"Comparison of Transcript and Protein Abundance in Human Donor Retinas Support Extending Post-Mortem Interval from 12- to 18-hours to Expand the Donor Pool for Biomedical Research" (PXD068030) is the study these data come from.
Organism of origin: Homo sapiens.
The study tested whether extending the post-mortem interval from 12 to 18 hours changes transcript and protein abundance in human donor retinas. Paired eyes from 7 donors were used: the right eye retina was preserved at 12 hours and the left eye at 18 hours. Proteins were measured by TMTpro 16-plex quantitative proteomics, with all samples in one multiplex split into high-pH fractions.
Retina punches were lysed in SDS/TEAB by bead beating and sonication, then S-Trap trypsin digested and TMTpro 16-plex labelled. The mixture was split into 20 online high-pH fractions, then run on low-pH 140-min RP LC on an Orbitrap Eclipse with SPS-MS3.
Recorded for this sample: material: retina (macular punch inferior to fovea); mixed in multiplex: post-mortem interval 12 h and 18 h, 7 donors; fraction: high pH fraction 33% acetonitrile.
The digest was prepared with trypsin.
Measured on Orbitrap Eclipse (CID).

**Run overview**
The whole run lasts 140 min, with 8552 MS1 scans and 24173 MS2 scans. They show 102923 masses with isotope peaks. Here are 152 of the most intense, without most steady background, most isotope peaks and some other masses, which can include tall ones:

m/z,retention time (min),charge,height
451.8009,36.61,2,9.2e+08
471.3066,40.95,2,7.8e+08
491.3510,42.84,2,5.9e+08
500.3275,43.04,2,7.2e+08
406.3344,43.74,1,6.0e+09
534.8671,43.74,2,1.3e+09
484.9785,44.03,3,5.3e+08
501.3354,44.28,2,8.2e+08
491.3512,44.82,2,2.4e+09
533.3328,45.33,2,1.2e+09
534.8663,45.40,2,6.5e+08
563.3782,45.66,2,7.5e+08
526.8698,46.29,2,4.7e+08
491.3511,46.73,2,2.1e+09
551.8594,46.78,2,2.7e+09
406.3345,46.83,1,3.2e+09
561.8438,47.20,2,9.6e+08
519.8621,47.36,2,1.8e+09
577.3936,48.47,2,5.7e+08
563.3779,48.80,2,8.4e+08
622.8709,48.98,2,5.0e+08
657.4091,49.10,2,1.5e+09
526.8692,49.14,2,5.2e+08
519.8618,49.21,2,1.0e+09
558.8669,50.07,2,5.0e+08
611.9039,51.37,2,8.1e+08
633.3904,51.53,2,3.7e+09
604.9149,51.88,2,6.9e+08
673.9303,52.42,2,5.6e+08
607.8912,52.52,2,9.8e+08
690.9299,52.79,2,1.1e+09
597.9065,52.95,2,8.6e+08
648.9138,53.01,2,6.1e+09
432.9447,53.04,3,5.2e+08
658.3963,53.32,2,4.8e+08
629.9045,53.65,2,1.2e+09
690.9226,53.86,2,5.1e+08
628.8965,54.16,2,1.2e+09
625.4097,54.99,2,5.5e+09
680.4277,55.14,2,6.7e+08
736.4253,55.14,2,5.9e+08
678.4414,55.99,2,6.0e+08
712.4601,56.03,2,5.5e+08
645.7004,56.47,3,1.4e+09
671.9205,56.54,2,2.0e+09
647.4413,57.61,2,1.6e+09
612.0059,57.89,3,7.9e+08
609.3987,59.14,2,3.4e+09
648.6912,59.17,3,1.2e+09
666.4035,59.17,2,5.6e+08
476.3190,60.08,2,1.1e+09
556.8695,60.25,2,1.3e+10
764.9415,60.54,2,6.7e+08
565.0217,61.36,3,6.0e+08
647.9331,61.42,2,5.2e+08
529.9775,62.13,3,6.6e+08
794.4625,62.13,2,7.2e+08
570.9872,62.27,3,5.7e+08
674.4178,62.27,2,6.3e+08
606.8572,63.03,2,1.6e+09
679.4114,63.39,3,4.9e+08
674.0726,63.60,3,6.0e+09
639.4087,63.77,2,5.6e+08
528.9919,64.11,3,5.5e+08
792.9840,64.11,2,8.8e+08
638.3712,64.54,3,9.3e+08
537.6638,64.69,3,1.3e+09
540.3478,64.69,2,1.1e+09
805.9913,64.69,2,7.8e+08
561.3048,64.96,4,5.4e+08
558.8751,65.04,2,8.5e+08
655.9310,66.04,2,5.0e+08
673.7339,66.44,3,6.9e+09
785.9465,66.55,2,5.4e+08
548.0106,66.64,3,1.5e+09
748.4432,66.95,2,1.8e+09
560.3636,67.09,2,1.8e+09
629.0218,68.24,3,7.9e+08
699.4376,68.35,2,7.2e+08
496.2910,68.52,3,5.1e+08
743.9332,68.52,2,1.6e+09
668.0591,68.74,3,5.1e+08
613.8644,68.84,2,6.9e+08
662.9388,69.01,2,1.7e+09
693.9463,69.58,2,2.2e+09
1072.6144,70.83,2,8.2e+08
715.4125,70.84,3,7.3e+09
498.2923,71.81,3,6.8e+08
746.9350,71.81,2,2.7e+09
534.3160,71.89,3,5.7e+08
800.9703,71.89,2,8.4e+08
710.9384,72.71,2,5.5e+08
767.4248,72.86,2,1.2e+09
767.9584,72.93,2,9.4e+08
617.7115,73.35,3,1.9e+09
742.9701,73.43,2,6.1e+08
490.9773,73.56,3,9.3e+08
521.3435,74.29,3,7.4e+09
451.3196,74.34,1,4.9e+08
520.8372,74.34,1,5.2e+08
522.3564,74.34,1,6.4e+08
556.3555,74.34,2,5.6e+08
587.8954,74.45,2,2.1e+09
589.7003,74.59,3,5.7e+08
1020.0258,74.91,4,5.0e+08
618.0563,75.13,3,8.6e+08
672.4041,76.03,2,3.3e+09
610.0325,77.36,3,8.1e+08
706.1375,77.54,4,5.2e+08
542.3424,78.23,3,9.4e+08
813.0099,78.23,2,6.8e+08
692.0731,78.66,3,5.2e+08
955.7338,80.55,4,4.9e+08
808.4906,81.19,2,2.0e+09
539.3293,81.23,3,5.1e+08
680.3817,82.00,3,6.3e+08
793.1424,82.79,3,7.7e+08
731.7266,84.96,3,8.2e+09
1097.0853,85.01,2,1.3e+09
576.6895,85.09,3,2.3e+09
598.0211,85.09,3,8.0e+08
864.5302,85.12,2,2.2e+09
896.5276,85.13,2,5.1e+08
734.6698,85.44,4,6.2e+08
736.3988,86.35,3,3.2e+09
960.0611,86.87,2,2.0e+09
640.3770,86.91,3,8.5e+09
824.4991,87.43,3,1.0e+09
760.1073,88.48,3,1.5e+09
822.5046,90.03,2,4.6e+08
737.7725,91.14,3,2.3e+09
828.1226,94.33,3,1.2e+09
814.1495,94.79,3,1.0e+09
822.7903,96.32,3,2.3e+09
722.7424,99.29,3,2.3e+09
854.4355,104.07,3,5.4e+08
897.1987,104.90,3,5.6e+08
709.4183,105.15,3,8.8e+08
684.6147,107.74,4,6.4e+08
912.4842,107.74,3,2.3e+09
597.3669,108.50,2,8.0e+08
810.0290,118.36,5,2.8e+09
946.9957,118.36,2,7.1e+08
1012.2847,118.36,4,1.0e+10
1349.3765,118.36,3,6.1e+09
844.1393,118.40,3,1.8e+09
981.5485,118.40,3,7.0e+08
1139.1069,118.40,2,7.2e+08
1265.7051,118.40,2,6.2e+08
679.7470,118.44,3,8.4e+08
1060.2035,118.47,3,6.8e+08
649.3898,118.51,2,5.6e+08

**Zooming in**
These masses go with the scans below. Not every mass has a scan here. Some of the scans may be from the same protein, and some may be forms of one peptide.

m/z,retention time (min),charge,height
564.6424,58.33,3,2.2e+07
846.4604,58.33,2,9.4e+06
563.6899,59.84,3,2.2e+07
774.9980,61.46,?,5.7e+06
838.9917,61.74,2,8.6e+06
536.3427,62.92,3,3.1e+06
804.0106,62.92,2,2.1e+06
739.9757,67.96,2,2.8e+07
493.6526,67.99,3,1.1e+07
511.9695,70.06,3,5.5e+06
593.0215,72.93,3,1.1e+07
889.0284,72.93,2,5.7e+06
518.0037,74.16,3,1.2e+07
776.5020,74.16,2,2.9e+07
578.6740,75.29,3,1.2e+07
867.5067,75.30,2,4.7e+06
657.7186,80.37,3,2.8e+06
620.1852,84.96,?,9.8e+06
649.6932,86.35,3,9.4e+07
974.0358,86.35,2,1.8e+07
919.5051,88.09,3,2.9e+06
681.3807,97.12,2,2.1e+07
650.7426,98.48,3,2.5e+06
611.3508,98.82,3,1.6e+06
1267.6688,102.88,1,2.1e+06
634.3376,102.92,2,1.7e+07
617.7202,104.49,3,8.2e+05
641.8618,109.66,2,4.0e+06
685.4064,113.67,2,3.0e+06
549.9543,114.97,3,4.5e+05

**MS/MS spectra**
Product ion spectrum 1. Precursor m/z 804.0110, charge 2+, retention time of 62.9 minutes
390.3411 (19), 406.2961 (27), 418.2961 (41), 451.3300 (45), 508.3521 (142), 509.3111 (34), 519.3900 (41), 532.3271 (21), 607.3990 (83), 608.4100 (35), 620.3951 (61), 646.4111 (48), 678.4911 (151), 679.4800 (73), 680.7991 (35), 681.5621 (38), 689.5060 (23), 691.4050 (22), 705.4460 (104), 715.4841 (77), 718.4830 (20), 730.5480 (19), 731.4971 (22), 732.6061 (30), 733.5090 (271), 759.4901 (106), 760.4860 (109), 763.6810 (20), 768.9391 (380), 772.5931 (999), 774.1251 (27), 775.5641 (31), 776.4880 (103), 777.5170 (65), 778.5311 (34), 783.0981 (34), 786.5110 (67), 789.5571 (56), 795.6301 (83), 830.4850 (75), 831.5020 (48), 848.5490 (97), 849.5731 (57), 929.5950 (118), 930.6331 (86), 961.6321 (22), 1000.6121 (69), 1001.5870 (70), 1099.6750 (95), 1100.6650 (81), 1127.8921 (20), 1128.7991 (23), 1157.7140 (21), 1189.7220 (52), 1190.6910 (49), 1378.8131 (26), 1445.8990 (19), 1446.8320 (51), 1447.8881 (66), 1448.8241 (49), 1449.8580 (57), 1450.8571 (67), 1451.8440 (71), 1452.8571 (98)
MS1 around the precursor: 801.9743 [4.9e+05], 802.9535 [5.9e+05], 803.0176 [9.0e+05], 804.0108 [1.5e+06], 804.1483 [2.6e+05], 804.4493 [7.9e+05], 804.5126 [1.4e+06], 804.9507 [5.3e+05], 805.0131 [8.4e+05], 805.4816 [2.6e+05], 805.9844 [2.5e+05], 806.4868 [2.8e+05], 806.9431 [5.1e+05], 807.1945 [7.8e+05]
Possible peptides:
* (+304.21)-INNIAVAVGK(+304.21), probability 99%
What each peak is:
508.3521  y2
929.5950  b6
760.4860  y5-NH3
759.4901  b4
848.5490  y6
1099.6750  b8
607.3990  y3
1100.6650  b8 13C
830.4850  b5
1000.6121  b7
777.5170  y5
1189.7220  y9
831.5020  y6-NH3
451.3300  y1
418.2961  b1
608.4100  y3 13C
778.5311  y5 13C
961.6321  y7
532.3271  b2

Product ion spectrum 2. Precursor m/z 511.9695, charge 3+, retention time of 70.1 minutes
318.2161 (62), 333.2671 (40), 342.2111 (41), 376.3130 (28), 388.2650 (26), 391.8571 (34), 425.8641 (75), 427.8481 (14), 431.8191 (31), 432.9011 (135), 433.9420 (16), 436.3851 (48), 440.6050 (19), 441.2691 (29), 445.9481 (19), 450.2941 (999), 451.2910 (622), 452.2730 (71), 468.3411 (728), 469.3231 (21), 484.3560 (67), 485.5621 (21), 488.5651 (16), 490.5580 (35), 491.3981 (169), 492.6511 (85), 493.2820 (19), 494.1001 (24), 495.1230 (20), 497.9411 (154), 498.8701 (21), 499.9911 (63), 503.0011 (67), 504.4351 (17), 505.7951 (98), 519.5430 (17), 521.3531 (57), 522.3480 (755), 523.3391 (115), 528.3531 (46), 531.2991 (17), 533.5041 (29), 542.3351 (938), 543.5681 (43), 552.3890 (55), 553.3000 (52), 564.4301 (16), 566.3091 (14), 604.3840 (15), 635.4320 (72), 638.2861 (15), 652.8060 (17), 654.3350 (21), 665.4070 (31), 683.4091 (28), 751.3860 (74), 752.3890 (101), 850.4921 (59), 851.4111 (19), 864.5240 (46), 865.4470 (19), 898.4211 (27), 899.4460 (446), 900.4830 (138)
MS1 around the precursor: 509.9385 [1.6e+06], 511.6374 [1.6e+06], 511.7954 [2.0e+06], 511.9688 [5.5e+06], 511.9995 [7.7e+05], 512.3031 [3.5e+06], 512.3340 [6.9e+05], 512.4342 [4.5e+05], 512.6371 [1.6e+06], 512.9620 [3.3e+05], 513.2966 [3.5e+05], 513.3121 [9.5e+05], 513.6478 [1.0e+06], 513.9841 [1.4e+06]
Possible peptides:
* (+304.21)-EGFNFLAK(+304.21), probability 90%
What each peak is:
522.3480  y2
899.4460  b5
752.3890  b4
635.4320  y3
318.2161  y3++

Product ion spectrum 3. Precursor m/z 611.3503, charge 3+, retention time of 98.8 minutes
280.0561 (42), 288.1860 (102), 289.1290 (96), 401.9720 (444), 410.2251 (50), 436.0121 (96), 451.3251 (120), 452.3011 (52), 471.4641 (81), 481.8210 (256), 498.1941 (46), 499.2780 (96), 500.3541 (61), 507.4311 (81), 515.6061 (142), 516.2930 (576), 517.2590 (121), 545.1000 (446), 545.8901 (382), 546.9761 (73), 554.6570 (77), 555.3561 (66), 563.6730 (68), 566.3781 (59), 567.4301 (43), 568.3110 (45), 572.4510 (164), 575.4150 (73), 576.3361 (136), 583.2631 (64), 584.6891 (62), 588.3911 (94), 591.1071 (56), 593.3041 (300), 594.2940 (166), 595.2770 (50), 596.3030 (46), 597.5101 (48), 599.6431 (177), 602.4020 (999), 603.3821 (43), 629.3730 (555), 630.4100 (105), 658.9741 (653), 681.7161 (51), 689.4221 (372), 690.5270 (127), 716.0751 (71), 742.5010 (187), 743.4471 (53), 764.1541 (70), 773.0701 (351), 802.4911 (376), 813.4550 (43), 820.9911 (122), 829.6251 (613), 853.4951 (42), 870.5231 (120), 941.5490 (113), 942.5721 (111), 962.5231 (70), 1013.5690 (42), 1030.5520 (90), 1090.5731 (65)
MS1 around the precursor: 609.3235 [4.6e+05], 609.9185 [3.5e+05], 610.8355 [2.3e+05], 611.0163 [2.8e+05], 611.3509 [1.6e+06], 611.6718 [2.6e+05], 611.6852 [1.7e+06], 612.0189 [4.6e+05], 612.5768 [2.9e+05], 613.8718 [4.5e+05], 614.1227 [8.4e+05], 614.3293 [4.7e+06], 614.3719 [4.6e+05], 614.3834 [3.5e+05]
Possible peptides:
* (+304.21)-DGVLLC(+57.02)QLLNNLR, probability 99%
What each peak is:
516.2930  y4
629.3730  y5
802.4911  b5
689.4221  b4
576.3361  b3
870.5231  y7
499.2780  y4-NH3
1030.5520  y8
962.5231  b6
1090.5731  b7
853.4951  y7-NH3

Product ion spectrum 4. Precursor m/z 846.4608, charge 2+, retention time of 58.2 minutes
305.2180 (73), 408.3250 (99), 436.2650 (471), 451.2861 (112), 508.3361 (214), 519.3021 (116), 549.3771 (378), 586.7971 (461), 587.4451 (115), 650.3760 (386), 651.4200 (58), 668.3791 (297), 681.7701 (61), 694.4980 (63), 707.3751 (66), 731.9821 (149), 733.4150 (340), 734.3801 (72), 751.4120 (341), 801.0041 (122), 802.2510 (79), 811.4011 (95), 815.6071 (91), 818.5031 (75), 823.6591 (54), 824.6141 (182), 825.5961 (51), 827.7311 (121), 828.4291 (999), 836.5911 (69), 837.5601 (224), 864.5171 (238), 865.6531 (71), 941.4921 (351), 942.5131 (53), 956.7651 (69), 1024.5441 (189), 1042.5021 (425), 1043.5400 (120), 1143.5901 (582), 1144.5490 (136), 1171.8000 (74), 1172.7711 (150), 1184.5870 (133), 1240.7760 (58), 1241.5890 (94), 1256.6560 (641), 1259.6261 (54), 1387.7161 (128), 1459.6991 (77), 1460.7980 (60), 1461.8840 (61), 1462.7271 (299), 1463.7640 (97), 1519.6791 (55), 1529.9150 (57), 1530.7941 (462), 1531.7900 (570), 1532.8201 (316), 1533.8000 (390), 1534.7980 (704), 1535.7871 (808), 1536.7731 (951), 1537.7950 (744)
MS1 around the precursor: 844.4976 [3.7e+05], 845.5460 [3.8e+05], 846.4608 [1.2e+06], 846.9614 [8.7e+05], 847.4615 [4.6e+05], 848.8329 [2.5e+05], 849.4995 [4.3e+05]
Possible peptides:
* (+304.21)-MLTTIC(+57.02)C(+57.02)GK(+304.21), probability 99%
What each peak is:
828.4291  y4
1256.6560  y8
1143.5901  y7
436.2650  b1
1042.5021  y6
650.3760  b3
941.4921  y5
751.4120  b4
733.4150  b4-H2O
668.3791  y3
864.5171  b5
508.3361  y2
1024.5441  b6
1184.5870  b7
811.4011  y4-NH3
1241.5890  b8
305.2180  cleaved tag

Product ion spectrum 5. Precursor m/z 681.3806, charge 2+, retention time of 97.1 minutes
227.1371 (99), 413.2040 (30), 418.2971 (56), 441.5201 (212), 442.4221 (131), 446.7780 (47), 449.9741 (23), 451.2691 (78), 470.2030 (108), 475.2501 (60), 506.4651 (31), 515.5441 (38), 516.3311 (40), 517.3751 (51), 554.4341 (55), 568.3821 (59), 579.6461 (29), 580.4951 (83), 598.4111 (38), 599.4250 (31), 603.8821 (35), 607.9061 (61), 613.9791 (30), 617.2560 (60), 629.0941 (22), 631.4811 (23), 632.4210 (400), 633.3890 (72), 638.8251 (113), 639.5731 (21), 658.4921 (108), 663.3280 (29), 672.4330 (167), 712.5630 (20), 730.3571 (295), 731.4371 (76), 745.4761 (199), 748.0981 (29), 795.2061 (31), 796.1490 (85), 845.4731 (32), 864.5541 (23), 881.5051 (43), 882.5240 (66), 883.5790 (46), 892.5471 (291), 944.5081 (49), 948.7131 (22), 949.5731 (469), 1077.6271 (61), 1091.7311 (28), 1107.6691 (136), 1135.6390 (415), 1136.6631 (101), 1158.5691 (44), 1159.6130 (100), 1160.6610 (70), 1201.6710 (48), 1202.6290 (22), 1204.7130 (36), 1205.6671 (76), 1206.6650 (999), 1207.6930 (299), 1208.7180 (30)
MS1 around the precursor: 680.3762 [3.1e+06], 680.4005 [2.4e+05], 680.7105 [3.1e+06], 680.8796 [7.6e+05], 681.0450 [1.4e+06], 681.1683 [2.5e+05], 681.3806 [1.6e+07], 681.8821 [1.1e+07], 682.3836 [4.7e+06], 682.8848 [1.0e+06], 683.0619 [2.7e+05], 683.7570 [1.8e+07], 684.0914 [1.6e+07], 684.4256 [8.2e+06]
Possible peptides:
* (+304.21)-LVDLFGWAH, probability 99%
What each peak is:
1206.6650  b8
949.5731  b6
1135.6390  b7
730.3571  y6
892.5471  b5
745.4761  b4
470.2030  y4
475.2501  int(VDLF)
418.2971  b1
517.3751  b2
413.2040  y3
864.5541  a5

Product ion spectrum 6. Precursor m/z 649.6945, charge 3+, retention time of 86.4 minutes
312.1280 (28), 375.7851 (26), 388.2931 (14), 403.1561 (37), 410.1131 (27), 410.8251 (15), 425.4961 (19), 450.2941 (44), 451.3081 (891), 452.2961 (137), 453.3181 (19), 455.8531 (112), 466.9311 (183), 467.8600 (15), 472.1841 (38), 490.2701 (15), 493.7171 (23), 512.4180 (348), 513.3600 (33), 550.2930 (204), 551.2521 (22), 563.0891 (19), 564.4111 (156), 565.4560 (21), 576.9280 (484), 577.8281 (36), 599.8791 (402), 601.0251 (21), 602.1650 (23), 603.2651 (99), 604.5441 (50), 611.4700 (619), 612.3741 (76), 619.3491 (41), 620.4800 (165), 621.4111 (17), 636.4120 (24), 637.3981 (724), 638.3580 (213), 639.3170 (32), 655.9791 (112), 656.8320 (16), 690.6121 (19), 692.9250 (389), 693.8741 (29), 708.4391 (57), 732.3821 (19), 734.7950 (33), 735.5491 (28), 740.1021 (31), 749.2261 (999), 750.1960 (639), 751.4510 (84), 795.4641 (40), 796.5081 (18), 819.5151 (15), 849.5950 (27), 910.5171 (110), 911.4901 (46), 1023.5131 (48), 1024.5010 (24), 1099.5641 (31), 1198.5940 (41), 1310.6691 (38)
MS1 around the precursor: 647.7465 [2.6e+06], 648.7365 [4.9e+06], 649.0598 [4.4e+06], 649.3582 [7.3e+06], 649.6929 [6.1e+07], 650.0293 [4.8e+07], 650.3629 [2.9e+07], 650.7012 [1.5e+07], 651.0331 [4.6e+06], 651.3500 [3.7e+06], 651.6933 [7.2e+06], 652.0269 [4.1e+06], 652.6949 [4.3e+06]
Possible peptides:
* (+304.21)-NALFC(+57.02)LESAWK(+304.21), probability 90%
What each peak is:
637.3981  y2
708.4391  y3
795.4641  y4
1310.6691  b9

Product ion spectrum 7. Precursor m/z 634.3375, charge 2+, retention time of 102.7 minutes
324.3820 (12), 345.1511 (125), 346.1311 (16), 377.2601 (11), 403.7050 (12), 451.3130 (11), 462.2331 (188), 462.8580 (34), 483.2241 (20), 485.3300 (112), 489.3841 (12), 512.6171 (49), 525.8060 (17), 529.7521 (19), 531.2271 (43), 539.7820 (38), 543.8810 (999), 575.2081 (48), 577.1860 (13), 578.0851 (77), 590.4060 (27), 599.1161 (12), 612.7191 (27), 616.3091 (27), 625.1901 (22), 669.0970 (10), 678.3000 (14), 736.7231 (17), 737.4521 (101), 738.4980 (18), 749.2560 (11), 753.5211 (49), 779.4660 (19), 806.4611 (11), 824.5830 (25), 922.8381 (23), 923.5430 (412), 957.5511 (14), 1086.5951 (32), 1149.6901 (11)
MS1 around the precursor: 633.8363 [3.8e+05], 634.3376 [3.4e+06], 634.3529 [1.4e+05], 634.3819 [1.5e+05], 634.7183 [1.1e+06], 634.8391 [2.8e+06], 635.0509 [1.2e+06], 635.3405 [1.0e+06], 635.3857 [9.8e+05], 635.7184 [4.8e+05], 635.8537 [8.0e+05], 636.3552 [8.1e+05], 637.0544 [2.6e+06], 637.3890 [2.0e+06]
Possible peptides:
* (+304.21)-LATFWYY, probability 98%
What each peak is:
923.5430  b5
345.1511  y2
737.4521  b4
531.2271  y3
1086.5951  b6
590.4060  b3
678.3000  y4

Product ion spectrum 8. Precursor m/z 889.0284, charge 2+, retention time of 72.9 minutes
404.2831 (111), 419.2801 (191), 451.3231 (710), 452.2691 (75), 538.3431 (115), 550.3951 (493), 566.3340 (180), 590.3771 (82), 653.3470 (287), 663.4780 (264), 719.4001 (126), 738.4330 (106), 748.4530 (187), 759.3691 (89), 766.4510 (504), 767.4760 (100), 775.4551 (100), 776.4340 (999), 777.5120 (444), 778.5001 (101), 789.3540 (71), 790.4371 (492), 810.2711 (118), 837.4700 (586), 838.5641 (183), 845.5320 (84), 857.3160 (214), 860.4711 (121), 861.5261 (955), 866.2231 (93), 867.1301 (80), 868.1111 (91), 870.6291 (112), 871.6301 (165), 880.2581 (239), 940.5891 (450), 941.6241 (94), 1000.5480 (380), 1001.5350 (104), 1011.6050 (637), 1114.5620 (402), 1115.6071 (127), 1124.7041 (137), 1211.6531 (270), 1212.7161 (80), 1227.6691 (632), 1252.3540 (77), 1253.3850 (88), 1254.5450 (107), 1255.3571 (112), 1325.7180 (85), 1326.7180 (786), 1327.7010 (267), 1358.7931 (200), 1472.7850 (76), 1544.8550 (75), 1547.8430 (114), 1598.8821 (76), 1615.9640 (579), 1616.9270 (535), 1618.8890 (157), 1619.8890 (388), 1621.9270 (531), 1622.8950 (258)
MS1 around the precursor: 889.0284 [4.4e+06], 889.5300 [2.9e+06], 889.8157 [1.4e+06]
Possible peptides:
* (+304.21)-NFSIAYNIVK(+304.21), probability 99%
What each peak is:
1326.7180  b9
451.3231  y1
1011.6050  y6
1227.6691  b8
837.4700  b5
766.4510  b4
550.3951  y2
940.5891  y5
777.5120  y4
1114.5620  b7
1000.5480  b6
653.3470  b3
1327.7010  b9 13C
663.4780  y3
1358.7931  y9
748.4530  b4-H2O
566.3340  b2
1124.7041  y7
538.3431  a2
1001.5350  b6 13C

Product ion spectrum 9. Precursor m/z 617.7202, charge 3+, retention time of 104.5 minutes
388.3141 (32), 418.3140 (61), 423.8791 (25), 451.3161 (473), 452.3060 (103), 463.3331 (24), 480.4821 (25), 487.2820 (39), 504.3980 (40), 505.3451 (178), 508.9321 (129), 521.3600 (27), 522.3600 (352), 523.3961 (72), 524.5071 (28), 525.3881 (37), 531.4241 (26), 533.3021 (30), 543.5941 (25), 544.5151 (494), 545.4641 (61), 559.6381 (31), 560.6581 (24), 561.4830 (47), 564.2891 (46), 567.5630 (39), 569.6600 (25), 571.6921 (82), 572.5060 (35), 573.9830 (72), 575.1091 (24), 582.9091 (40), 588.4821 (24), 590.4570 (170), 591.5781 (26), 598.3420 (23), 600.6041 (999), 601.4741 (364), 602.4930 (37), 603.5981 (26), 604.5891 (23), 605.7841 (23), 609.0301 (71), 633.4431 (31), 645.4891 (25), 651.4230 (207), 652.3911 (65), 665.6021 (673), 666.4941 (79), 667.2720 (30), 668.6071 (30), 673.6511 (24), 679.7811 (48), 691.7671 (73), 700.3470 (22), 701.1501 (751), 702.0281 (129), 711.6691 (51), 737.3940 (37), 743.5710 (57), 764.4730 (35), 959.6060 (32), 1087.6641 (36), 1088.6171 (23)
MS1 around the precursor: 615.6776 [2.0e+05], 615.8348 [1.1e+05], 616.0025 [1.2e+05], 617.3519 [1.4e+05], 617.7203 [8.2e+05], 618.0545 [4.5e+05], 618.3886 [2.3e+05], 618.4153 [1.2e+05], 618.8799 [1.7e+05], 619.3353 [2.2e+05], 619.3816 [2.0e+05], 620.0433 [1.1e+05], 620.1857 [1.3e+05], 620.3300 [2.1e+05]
Possible peptides:
* (+304.21)-LVTEVLGALEAK(+304.21), probability 80%
What each peak is:
451.3161  y1
522.3600  y2
651.4230  y3
505.3451  y2-NH3
418.3140  b1
1087.6641  b8
764.4730  y4
959.6060  b6

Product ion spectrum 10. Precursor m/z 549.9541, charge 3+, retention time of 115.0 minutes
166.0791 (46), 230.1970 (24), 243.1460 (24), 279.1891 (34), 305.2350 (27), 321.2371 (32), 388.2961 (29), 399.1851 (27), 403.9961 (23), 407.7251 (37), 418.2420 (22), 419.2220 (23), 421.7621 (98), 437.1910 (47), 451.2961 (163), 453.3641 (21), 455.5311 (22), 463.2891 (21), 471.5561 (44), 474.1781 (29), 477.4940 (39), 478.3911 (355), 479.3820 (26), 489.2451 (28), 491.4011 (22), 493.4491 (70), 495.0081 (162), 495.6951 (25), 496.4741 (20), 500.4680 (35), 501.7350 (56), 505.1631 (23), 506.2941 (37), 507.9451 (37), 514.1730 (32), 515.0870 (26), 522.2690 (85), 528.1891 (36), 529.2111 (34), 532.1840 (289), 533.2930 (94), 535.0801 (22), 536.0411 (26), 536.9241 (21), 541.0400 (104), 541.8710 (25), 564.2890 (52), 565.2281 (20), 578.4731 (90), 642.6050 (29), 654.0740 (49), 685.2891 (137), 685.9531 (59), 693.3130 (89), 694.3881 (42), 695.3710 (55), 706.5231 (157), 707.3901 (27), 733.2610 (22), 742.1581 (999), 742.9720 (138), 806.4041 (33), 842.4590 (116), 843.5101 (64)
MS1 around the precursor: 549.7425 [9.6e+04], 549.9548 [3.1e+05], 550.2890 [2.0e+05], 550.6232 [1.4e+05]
Possible peptides:
* (+304.21)-WFGFLEAQQAF, probability 70%
What each peak is:
842.4590  b4
693.3130  y6
695.3710  b3
564.2890  y5
806.4041  y7
463.2891  a1

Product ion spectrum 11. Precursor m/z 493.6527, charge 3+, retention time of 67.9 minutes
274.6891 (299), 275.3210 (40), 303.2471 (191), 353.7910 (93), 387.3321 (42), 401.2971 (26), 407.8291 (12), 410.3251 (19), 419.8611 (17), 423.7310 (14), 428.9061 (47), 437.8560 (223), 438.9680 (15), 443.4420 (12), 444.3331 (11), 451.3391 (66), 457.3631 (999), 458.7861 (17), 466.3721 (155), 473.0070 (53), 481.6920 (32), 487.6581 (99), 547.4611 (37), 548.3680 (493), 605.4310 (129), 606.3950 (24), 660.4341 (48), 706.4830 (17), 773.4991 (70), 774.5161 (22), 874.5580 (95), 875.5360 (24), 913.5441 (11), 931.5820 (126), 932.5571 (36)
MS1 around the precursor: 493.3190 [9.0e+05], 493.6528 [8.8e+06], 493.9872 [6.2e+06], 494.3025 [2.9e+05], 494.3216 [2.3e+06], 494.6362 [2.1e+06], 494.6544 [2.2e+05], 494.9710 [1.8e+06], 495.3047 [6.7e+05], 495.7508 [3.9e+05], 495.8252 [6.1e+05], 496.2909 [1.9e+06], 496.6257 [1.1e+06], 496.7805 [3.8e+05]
Possible peptides:
* (+304.21)-LLELTGPK(+304.21), probability 99%
What each peak is:
548.3680  y2
274.6891  y2++
931.5820  b6
487.6581  p-H2O+++
874.5580  b5
773.4991  b4
660.4341  b3
913.5441  b6-H2O

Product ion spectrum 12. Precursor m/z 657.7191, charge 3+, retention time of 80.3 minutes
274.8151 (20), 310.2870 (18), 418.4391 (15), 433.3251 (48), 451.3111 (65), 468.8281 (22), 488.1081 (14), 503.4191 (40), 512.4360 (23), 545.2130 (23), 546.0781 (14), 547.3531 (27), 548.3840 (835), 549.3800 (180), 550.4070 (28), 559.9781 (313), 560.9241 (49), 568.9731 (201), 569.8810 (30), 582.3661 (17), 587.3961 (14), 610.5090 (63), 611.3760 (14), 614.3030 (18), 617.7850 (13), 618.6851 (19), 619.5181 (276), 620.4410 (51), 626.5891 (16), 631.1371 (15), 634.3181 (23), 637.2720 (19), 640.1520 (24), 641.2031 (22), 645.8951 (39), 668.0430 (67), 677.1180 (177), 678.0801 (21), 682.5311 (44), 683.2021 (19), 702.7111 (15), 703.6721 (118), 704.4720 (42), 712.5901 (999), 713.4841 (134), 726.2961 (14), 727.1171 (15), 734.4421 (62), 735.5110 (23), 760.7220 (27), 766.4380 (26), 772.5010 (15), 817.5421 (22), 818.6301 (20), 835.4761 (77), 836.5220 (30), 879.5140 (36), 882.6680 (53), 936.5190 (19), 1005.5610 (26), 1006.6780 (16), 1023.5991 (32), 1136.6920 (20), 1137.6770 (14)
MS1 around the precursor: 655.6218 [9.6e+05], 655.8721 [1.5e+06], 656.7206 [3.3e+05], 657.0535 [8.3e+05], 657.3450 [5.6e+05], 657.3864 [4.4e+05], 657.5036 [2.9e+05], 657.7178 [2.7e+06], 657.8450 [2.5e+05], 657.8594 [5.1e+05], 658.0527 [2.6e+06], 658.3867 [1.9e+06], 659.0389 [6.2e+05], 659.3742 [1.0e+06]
Possible peptides:
* (+304.21)-FSLNLGSITDAPK(+304.21), probability 99%
What each peak is:
548.3840  y2
549.3800  y2 13C
835.4761  y5
451.3111  y1
734.4421  y4
879.5140  b5
1023.5991  b7
1005.5610  b7-H2O
766.4380  b4
1136.6920  b8
936.5190  b6
1137.6770  b8 13C

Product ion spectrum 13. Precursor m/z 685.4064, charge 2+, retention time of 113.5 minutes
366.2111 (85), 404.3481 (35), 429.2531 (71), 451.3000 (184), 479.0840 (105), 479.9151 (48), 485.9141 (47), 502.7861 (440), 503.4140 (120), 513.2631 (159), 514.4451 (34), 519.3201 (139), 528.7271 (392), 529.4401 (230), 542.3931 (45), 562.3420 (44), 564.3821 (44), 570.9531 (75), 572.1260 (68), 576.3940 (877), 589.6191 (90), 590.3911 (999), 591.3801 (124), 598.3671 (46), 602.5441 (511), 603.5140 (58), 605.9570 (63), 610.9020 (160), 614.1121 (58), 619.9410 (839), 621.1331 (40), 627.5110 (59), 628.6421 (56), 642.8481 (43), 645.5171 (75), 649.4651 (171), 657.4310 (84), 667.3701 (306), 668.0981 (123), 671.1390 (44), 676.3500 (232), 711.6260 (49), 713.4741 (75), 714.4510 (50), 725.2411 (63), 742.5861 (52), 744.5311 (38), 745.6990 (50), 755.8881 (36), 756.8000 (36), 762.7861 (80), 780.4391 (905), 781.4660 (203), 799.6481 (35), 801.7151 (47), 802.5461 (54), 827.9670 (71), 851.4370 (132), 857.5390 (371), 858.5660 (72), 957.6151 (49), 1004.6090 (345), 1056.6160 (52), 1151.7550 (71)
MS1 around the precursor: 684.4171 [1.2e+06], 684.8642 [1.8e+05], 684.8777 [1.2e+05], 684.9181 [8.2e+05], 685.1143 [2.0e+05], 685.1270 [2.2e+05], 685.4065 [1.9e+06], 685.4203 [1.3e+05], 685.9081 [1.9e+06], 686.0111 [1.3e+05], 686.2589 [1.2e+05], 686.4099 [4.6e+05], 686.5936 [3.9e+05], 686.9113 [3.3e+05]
Possible peptides:
* (+304.21)-TLAPGLFFSL, probability 50%
What each peak is:
590.3911  b3
780.4391  y7
857.5390  b6
1004.6090  b7
513.2631  y4
851.4370  y8
366.2111  y3

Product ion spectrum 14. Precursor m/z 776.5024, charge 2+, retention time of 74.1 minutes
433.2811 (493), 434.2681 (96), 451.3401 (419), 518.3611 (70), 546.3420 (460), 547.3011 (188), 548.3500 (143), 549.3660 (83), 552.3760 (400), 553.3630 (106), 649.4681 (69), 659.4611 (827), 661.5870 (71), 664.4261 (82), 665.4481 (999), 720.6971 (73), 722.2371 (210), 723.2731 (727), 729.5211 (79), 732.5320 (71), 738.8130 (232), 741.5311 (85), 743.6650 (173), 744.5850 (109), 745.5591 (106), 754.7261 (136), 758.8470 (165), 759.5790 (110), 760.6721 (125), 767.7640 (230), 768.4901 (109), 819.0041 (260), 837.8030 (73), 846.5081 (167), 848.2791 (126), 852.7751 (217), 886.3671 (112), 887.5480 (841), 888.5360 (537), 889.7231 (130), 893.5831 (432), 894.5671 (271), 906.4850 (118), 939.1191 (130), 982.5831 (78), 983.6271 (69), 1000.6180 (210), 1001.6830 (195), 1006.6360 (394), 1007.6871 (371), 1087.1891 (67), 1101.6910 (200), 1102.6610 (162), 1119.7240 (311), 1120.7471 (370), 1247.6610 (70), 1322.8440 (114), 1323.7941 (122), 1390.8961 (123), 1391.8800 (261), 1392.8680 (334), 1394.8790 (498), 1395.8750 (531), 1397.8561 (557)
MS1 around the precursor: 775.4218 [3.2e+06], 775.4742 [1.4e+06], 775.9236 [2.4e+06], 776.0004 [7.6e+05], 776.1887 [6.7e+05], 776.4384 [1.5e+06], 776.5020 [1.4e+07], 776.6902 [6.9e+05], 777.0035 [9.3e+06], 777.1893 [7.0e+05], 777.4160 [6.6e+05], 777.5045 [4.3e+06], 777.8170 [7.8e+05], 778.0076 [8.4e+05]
Possible peptides:
* (+304.21)-QILIDLTK(+304.21), probability 98%
What each peak is:
665.4481  y3
887.5480  b5
659.4611  b3
433.2811  b1
546.3420  b2
893.5831  y5
552.3760  y2
1006.6360  y6
1119.7240  y7
1000.6180  b6
1101.6910  b7
1102.6610  y7-NH3
518.3611  a2
983.6271  b6-NH3

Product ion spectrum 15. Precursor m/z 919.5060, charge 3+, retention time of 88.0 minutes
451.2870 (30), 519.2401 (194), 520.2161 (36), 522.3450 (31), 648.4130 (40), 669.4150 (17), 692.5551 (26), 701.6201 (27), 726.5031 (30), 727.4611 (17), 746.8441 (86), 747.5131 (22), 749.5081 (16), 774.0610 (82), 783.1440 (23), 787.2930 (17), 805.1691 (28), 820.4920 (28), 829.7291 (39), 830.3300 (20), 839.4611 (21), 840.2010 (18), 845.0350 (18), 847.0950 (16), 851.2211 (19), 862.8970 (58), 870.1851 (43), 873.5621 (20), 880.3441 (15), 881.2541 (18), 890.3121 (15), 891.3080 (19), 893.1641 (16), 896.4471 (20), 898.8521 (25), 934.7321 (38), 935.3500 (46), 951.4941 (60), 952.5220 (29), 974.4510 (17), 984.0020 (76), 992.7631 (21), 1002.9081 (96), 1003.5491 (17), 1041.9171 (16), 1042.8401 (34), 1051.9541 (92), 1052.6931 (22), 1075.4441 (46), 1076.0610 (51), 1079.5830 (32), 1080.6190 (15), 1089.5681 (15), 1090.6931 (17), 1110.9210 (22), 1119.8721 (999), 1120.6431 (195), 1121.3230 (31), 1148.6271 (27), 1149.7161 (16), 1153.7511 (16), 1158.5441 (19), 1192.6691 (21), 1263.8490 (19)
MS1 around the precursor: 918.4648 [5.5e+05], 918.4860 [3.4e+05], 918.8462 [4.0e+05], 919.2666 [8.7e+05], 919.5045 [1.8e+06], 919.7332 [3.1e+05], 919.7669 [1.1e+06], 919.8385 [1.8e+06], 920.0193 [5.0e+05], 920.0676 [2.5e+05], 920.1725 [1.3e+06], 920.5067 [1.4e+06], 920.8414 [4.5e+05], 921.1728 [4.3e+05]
Possible peptides:
* (+304.21)-MVIPGGIDVNTYLQK(+304.21)PSQGM, probability 85%
What each peak is:
519.2401  y5
951.4941  y6
648.4130  b3
1079.5830  y7
1192.6691  y8
727.4611  b4-H2O

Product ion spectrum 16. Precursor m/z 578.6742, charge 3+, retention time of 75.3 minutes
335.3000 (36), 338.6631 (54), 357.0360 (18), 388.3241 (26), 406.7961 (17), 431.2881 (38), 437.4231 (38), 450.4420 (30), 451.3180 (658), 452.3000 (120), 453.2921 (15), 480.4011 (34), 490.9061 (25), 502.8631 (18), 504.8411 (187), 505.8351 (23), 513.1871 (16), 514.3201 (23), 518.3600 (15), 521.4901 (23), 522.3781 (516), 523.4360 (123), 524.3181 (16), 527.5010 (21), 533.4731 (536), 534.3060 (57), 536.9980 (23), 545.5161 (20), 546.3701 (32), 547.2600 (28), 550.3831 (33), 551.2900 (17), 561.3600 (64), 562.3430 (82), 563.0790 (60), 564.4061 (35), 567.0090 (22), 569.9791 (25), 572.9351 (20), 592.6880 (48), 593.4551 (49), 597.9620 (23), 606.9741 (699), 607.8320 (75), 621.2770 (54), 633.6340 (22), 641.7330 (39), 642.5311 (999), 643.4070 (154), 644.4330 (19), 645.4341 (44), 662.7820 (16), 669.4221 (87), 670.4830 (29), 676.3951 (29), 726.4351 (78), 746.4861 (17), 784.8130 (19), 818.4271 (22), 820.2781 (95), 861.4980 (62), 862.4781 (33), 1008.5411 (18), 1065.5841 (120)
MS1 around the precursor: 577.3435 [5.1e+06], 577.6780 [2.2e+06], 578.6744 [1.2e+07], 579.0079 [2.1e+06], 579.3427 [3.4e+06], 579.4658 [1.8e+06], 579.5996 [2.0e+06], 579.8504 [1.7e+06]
Possible peptides:
* (+304.21)-IQVTDFGFAK(+304.21), probability 95%
What each peak is:
451.3180  y1
1065.5841  b7
669.4221  y3
726.4351  y4
861.4980  b5
645.4341  b3
546.3701  b2
1008.5411  b6
746.4861  b4
518.3600  a2

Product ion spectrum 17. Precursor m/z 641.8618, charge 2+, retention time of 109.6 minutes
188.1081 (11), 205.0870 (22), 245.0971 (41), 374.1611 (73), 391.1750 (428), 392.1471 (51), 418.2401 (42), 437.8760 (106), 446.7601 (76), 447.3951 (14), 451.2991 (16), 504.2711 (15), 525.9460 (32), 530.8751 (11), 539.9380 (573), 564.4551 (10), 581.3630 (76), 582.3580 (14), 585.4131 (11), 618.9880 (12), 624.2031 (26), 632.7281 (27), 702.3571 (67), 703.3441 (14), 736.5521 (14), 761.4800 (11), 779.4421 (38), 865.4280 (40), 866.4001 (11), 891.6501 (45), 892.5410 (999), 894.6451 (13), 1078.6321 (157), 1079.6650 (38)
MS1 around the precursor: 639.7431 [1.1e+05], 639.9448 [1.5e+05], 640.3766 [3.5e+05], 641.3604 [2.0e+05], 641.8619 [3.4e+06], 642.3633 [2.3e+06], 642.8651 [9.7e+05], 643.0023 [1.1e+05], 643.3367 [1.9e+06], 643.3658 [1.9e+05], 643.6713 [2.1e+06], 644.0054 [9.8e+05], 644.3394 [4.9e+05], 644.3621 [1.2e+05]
Possible peptides:
* (+304.21)-IYPTIWW, probability 98%
What each peak is:
892.5410  b5
391.1750  y2
1078.6321  b6
581.3630  b2
702.3571  y5
865.4280  y6
779.4421  b4
504.2711  y3
582.3580  b2 13C

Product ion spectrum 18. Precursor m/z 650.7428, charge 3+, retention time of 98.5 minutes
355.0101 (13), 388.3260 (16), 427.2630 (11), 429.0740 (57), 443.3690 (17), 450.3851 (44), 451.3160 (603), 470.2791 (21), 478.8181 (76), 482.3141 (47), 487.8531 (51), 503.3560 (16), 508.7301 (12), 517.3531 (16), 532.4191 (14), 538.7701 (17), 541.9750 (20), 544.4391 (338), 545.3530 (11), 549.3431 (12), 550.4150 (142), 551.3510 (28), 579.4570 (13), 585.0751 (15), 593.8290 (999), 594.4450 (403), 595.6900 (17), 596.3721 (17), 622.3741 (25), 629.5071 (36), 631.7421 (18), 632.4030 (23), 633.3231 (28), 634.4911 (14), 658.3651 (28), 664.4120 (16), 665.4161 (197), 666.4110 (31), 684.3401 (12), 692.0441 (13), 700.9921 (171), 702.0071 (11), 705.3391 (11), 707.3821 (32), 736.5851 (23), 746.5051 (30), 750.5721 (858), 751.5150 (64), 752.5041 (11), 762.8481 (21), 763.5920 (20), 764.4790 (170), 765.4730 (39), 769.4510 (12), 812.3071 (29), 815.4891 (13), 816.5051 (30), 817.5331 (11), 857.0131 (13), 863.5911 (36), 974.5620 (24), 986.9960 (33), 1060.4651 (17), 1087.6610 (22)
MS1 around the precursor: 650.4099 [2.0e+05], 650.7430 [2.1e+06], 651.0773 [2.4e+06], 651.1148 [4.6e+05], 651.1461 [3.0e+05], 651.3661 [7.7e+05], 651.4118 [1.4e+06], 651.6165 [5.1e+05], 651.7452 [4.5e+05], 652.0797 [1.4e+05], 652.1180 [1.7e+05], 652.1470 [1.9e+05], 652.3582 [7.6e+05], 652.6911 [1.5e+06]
Possible peptides:
* (+304.21)-LVEGLSALVVDVK(+304.21), probability 99%
What each peak is:
451.3160  y1
665.4161  y3
764.4790  y4
765.4730  y4 13C
666.4110  y3 13C
816.5051  b5
974.5620  b7
1087.6610  b8
517.3531  b2

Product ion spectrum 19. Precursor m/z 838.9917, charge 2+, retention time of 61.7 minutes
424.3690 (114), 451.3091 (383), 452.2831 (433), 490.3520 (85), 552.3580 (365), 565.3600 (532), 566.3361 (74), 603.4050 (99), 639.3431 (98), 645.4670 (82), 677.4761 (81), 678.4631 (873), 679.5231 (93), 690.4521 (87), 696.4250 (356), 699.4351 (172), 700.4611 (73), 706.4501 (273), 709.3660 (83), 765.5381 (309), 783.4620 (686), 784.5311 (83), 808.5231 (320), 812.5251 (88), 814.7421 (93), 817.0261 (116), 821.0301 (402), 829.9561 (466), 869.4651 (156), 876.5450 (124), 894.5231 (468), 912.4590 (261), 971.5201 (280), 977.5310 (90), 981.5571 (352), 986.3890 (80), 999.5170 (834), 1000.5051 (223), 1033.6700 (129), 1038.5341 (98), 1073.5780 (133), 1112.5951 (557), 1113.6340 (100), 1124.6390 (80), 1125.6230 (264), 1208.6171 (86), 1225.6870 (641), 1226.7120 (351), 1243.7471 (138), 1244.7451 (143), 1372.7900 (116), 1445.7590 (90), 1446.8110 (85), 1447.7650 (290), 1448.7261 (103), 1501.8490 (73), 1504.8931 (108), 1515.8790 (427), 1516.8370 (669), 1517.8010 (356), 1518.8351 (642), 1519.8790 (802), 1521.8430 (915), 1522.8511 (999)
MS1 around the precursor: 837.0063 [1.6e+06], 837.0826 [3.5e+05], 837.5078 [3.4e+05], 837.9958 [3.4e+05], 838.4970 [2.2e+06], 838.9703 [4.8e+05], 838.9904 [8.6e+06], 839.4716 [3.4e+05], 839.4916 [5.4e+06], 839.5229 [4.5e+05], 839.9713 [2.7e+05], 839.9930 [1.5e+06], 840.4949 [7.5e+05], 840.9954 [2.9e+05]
Possible peptides:
* (+304.21)-FLLSESGSTK(+304.21), probability 99%
What each peak is:
678.4631  b3
999.5170  y7
783.4620  y5
1225.6870  y9
1112.5951  y8
565.3600  b2
894.5231  b5
829.9561  p-H2O++
452.2831  b1
451.3091  y1
552.3580  y2
696.4250  y4
981.5571  b6
1125.6230  b8
1000.5051  y7 13C
876.5450  b5-H2O
1208.6171  b9-H2O

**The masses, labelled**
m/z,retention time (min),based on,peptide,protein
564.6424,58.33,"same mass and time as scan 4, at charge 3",(+304.21)-MLTTIC(+57.02)C(+57.02)GK(+304.21),RHO
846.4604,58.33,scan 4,(+304.21)-MLTTIC(+57.02)C(+57.02)GK(+304.21),RHO
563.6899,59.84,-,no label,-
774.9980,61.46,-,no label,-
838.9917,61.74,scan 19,(+304.21)-FLLSESGSTK(+304.21),HKDC1
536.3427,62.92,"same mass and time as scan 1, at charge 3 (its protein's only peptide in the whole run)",(+304.21)-INNIAVAVGK(+304.21),GPR180 (rests on one peptide)
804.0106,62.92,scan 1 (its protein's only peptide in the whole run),(+304.21)-INNIAVAVGK(+304.21),GPR180 (rests on one peptide)
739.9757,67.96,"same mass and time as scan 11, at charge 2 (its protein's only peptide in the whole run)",(+304.21)-LLELTGPK(+304.21),A1BG (rests on one peptide)
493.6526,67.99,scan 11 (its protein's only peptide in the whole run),(+304.21)-LLELTGPK(+304.21),A1BG (rests on one peptide)
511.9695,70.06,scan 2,(+304.21)-EGFNFLAK(+304.21),ATG7
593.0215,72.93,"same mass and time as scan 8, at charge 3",(+304.21)-NFSIAYNIVK(+304.21),RPE65
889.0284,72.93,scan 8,(+304.21)-NFSIAYNIVK(+304.21),RPE65
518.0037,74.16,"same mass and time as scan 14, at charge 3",(+304.21)-QILIDLTK(+304.21),HKDC1
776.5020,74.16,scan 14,(+304.21)-QILIDLTK(+304.21),HKDC1
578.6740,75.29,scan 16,(+304.21)-IQVTDFGFAK(+304.21),PRKACA (or a close relative)
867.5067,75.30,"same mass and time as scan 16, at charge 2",(+304.21)-IQVTDFGFAK(+304.21),PRKACA (or a close relative)
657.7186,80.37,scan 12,(+304.21)-FSLNLGSITDAPK(+304.21),PCLO
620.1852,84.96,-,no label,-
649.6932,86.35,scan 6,(+304.21)-NALFC(+57.02)LESAWK(+304.21),A2M
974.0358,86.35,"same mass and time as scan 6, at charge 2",(+304.21)-NALFC(+57.02)LESAWK(+304.21),A2M
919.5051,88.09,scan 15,(+304.21)-MVIPGGIDVNTYLQK(+304.21)PSQGM,CRMP1
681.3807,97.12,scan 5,(+304.21)-LVDLFGWAH,ADD3
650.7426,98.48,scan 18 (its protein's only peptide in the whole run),(+304.21)-LVEGLSALVVDVK(+304.21),TYMP (rests on one peptide)
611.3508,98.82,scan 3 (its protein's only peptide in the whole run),(+304.21)-DGVLLC(+57.02)QLLNNLR,VAV3 (rests on one peptide)
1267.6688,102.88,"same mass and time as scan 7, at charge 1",(+304.21)-LATFWYY,ATP5MG
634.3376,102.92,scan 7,(+304.21)-LATFWYY,ATP5MG
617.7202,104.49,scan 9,(+304.21)-LVTEVLGALEAK(+304.21) (uncertain),"REEP6, if the peptide is right"
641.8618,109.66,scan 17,(+304.21)-IYPTIWW,G6PD
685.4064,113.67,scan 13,(+304.21)-TLAPGLFFSL (uncertain),"DHRS7B, if the peptide is right"
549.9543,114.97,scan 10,(+304.21)-WFGFLEAQQAF (uncertain),"EPRS1, if the peptide is right"

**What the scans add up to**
- Scans 14 and 19: 2 peptides of Hexokinase HKDC1 (HKDC1, Q2TB90). These scans cover residues 442-451 and 755-762 of its 917 residues.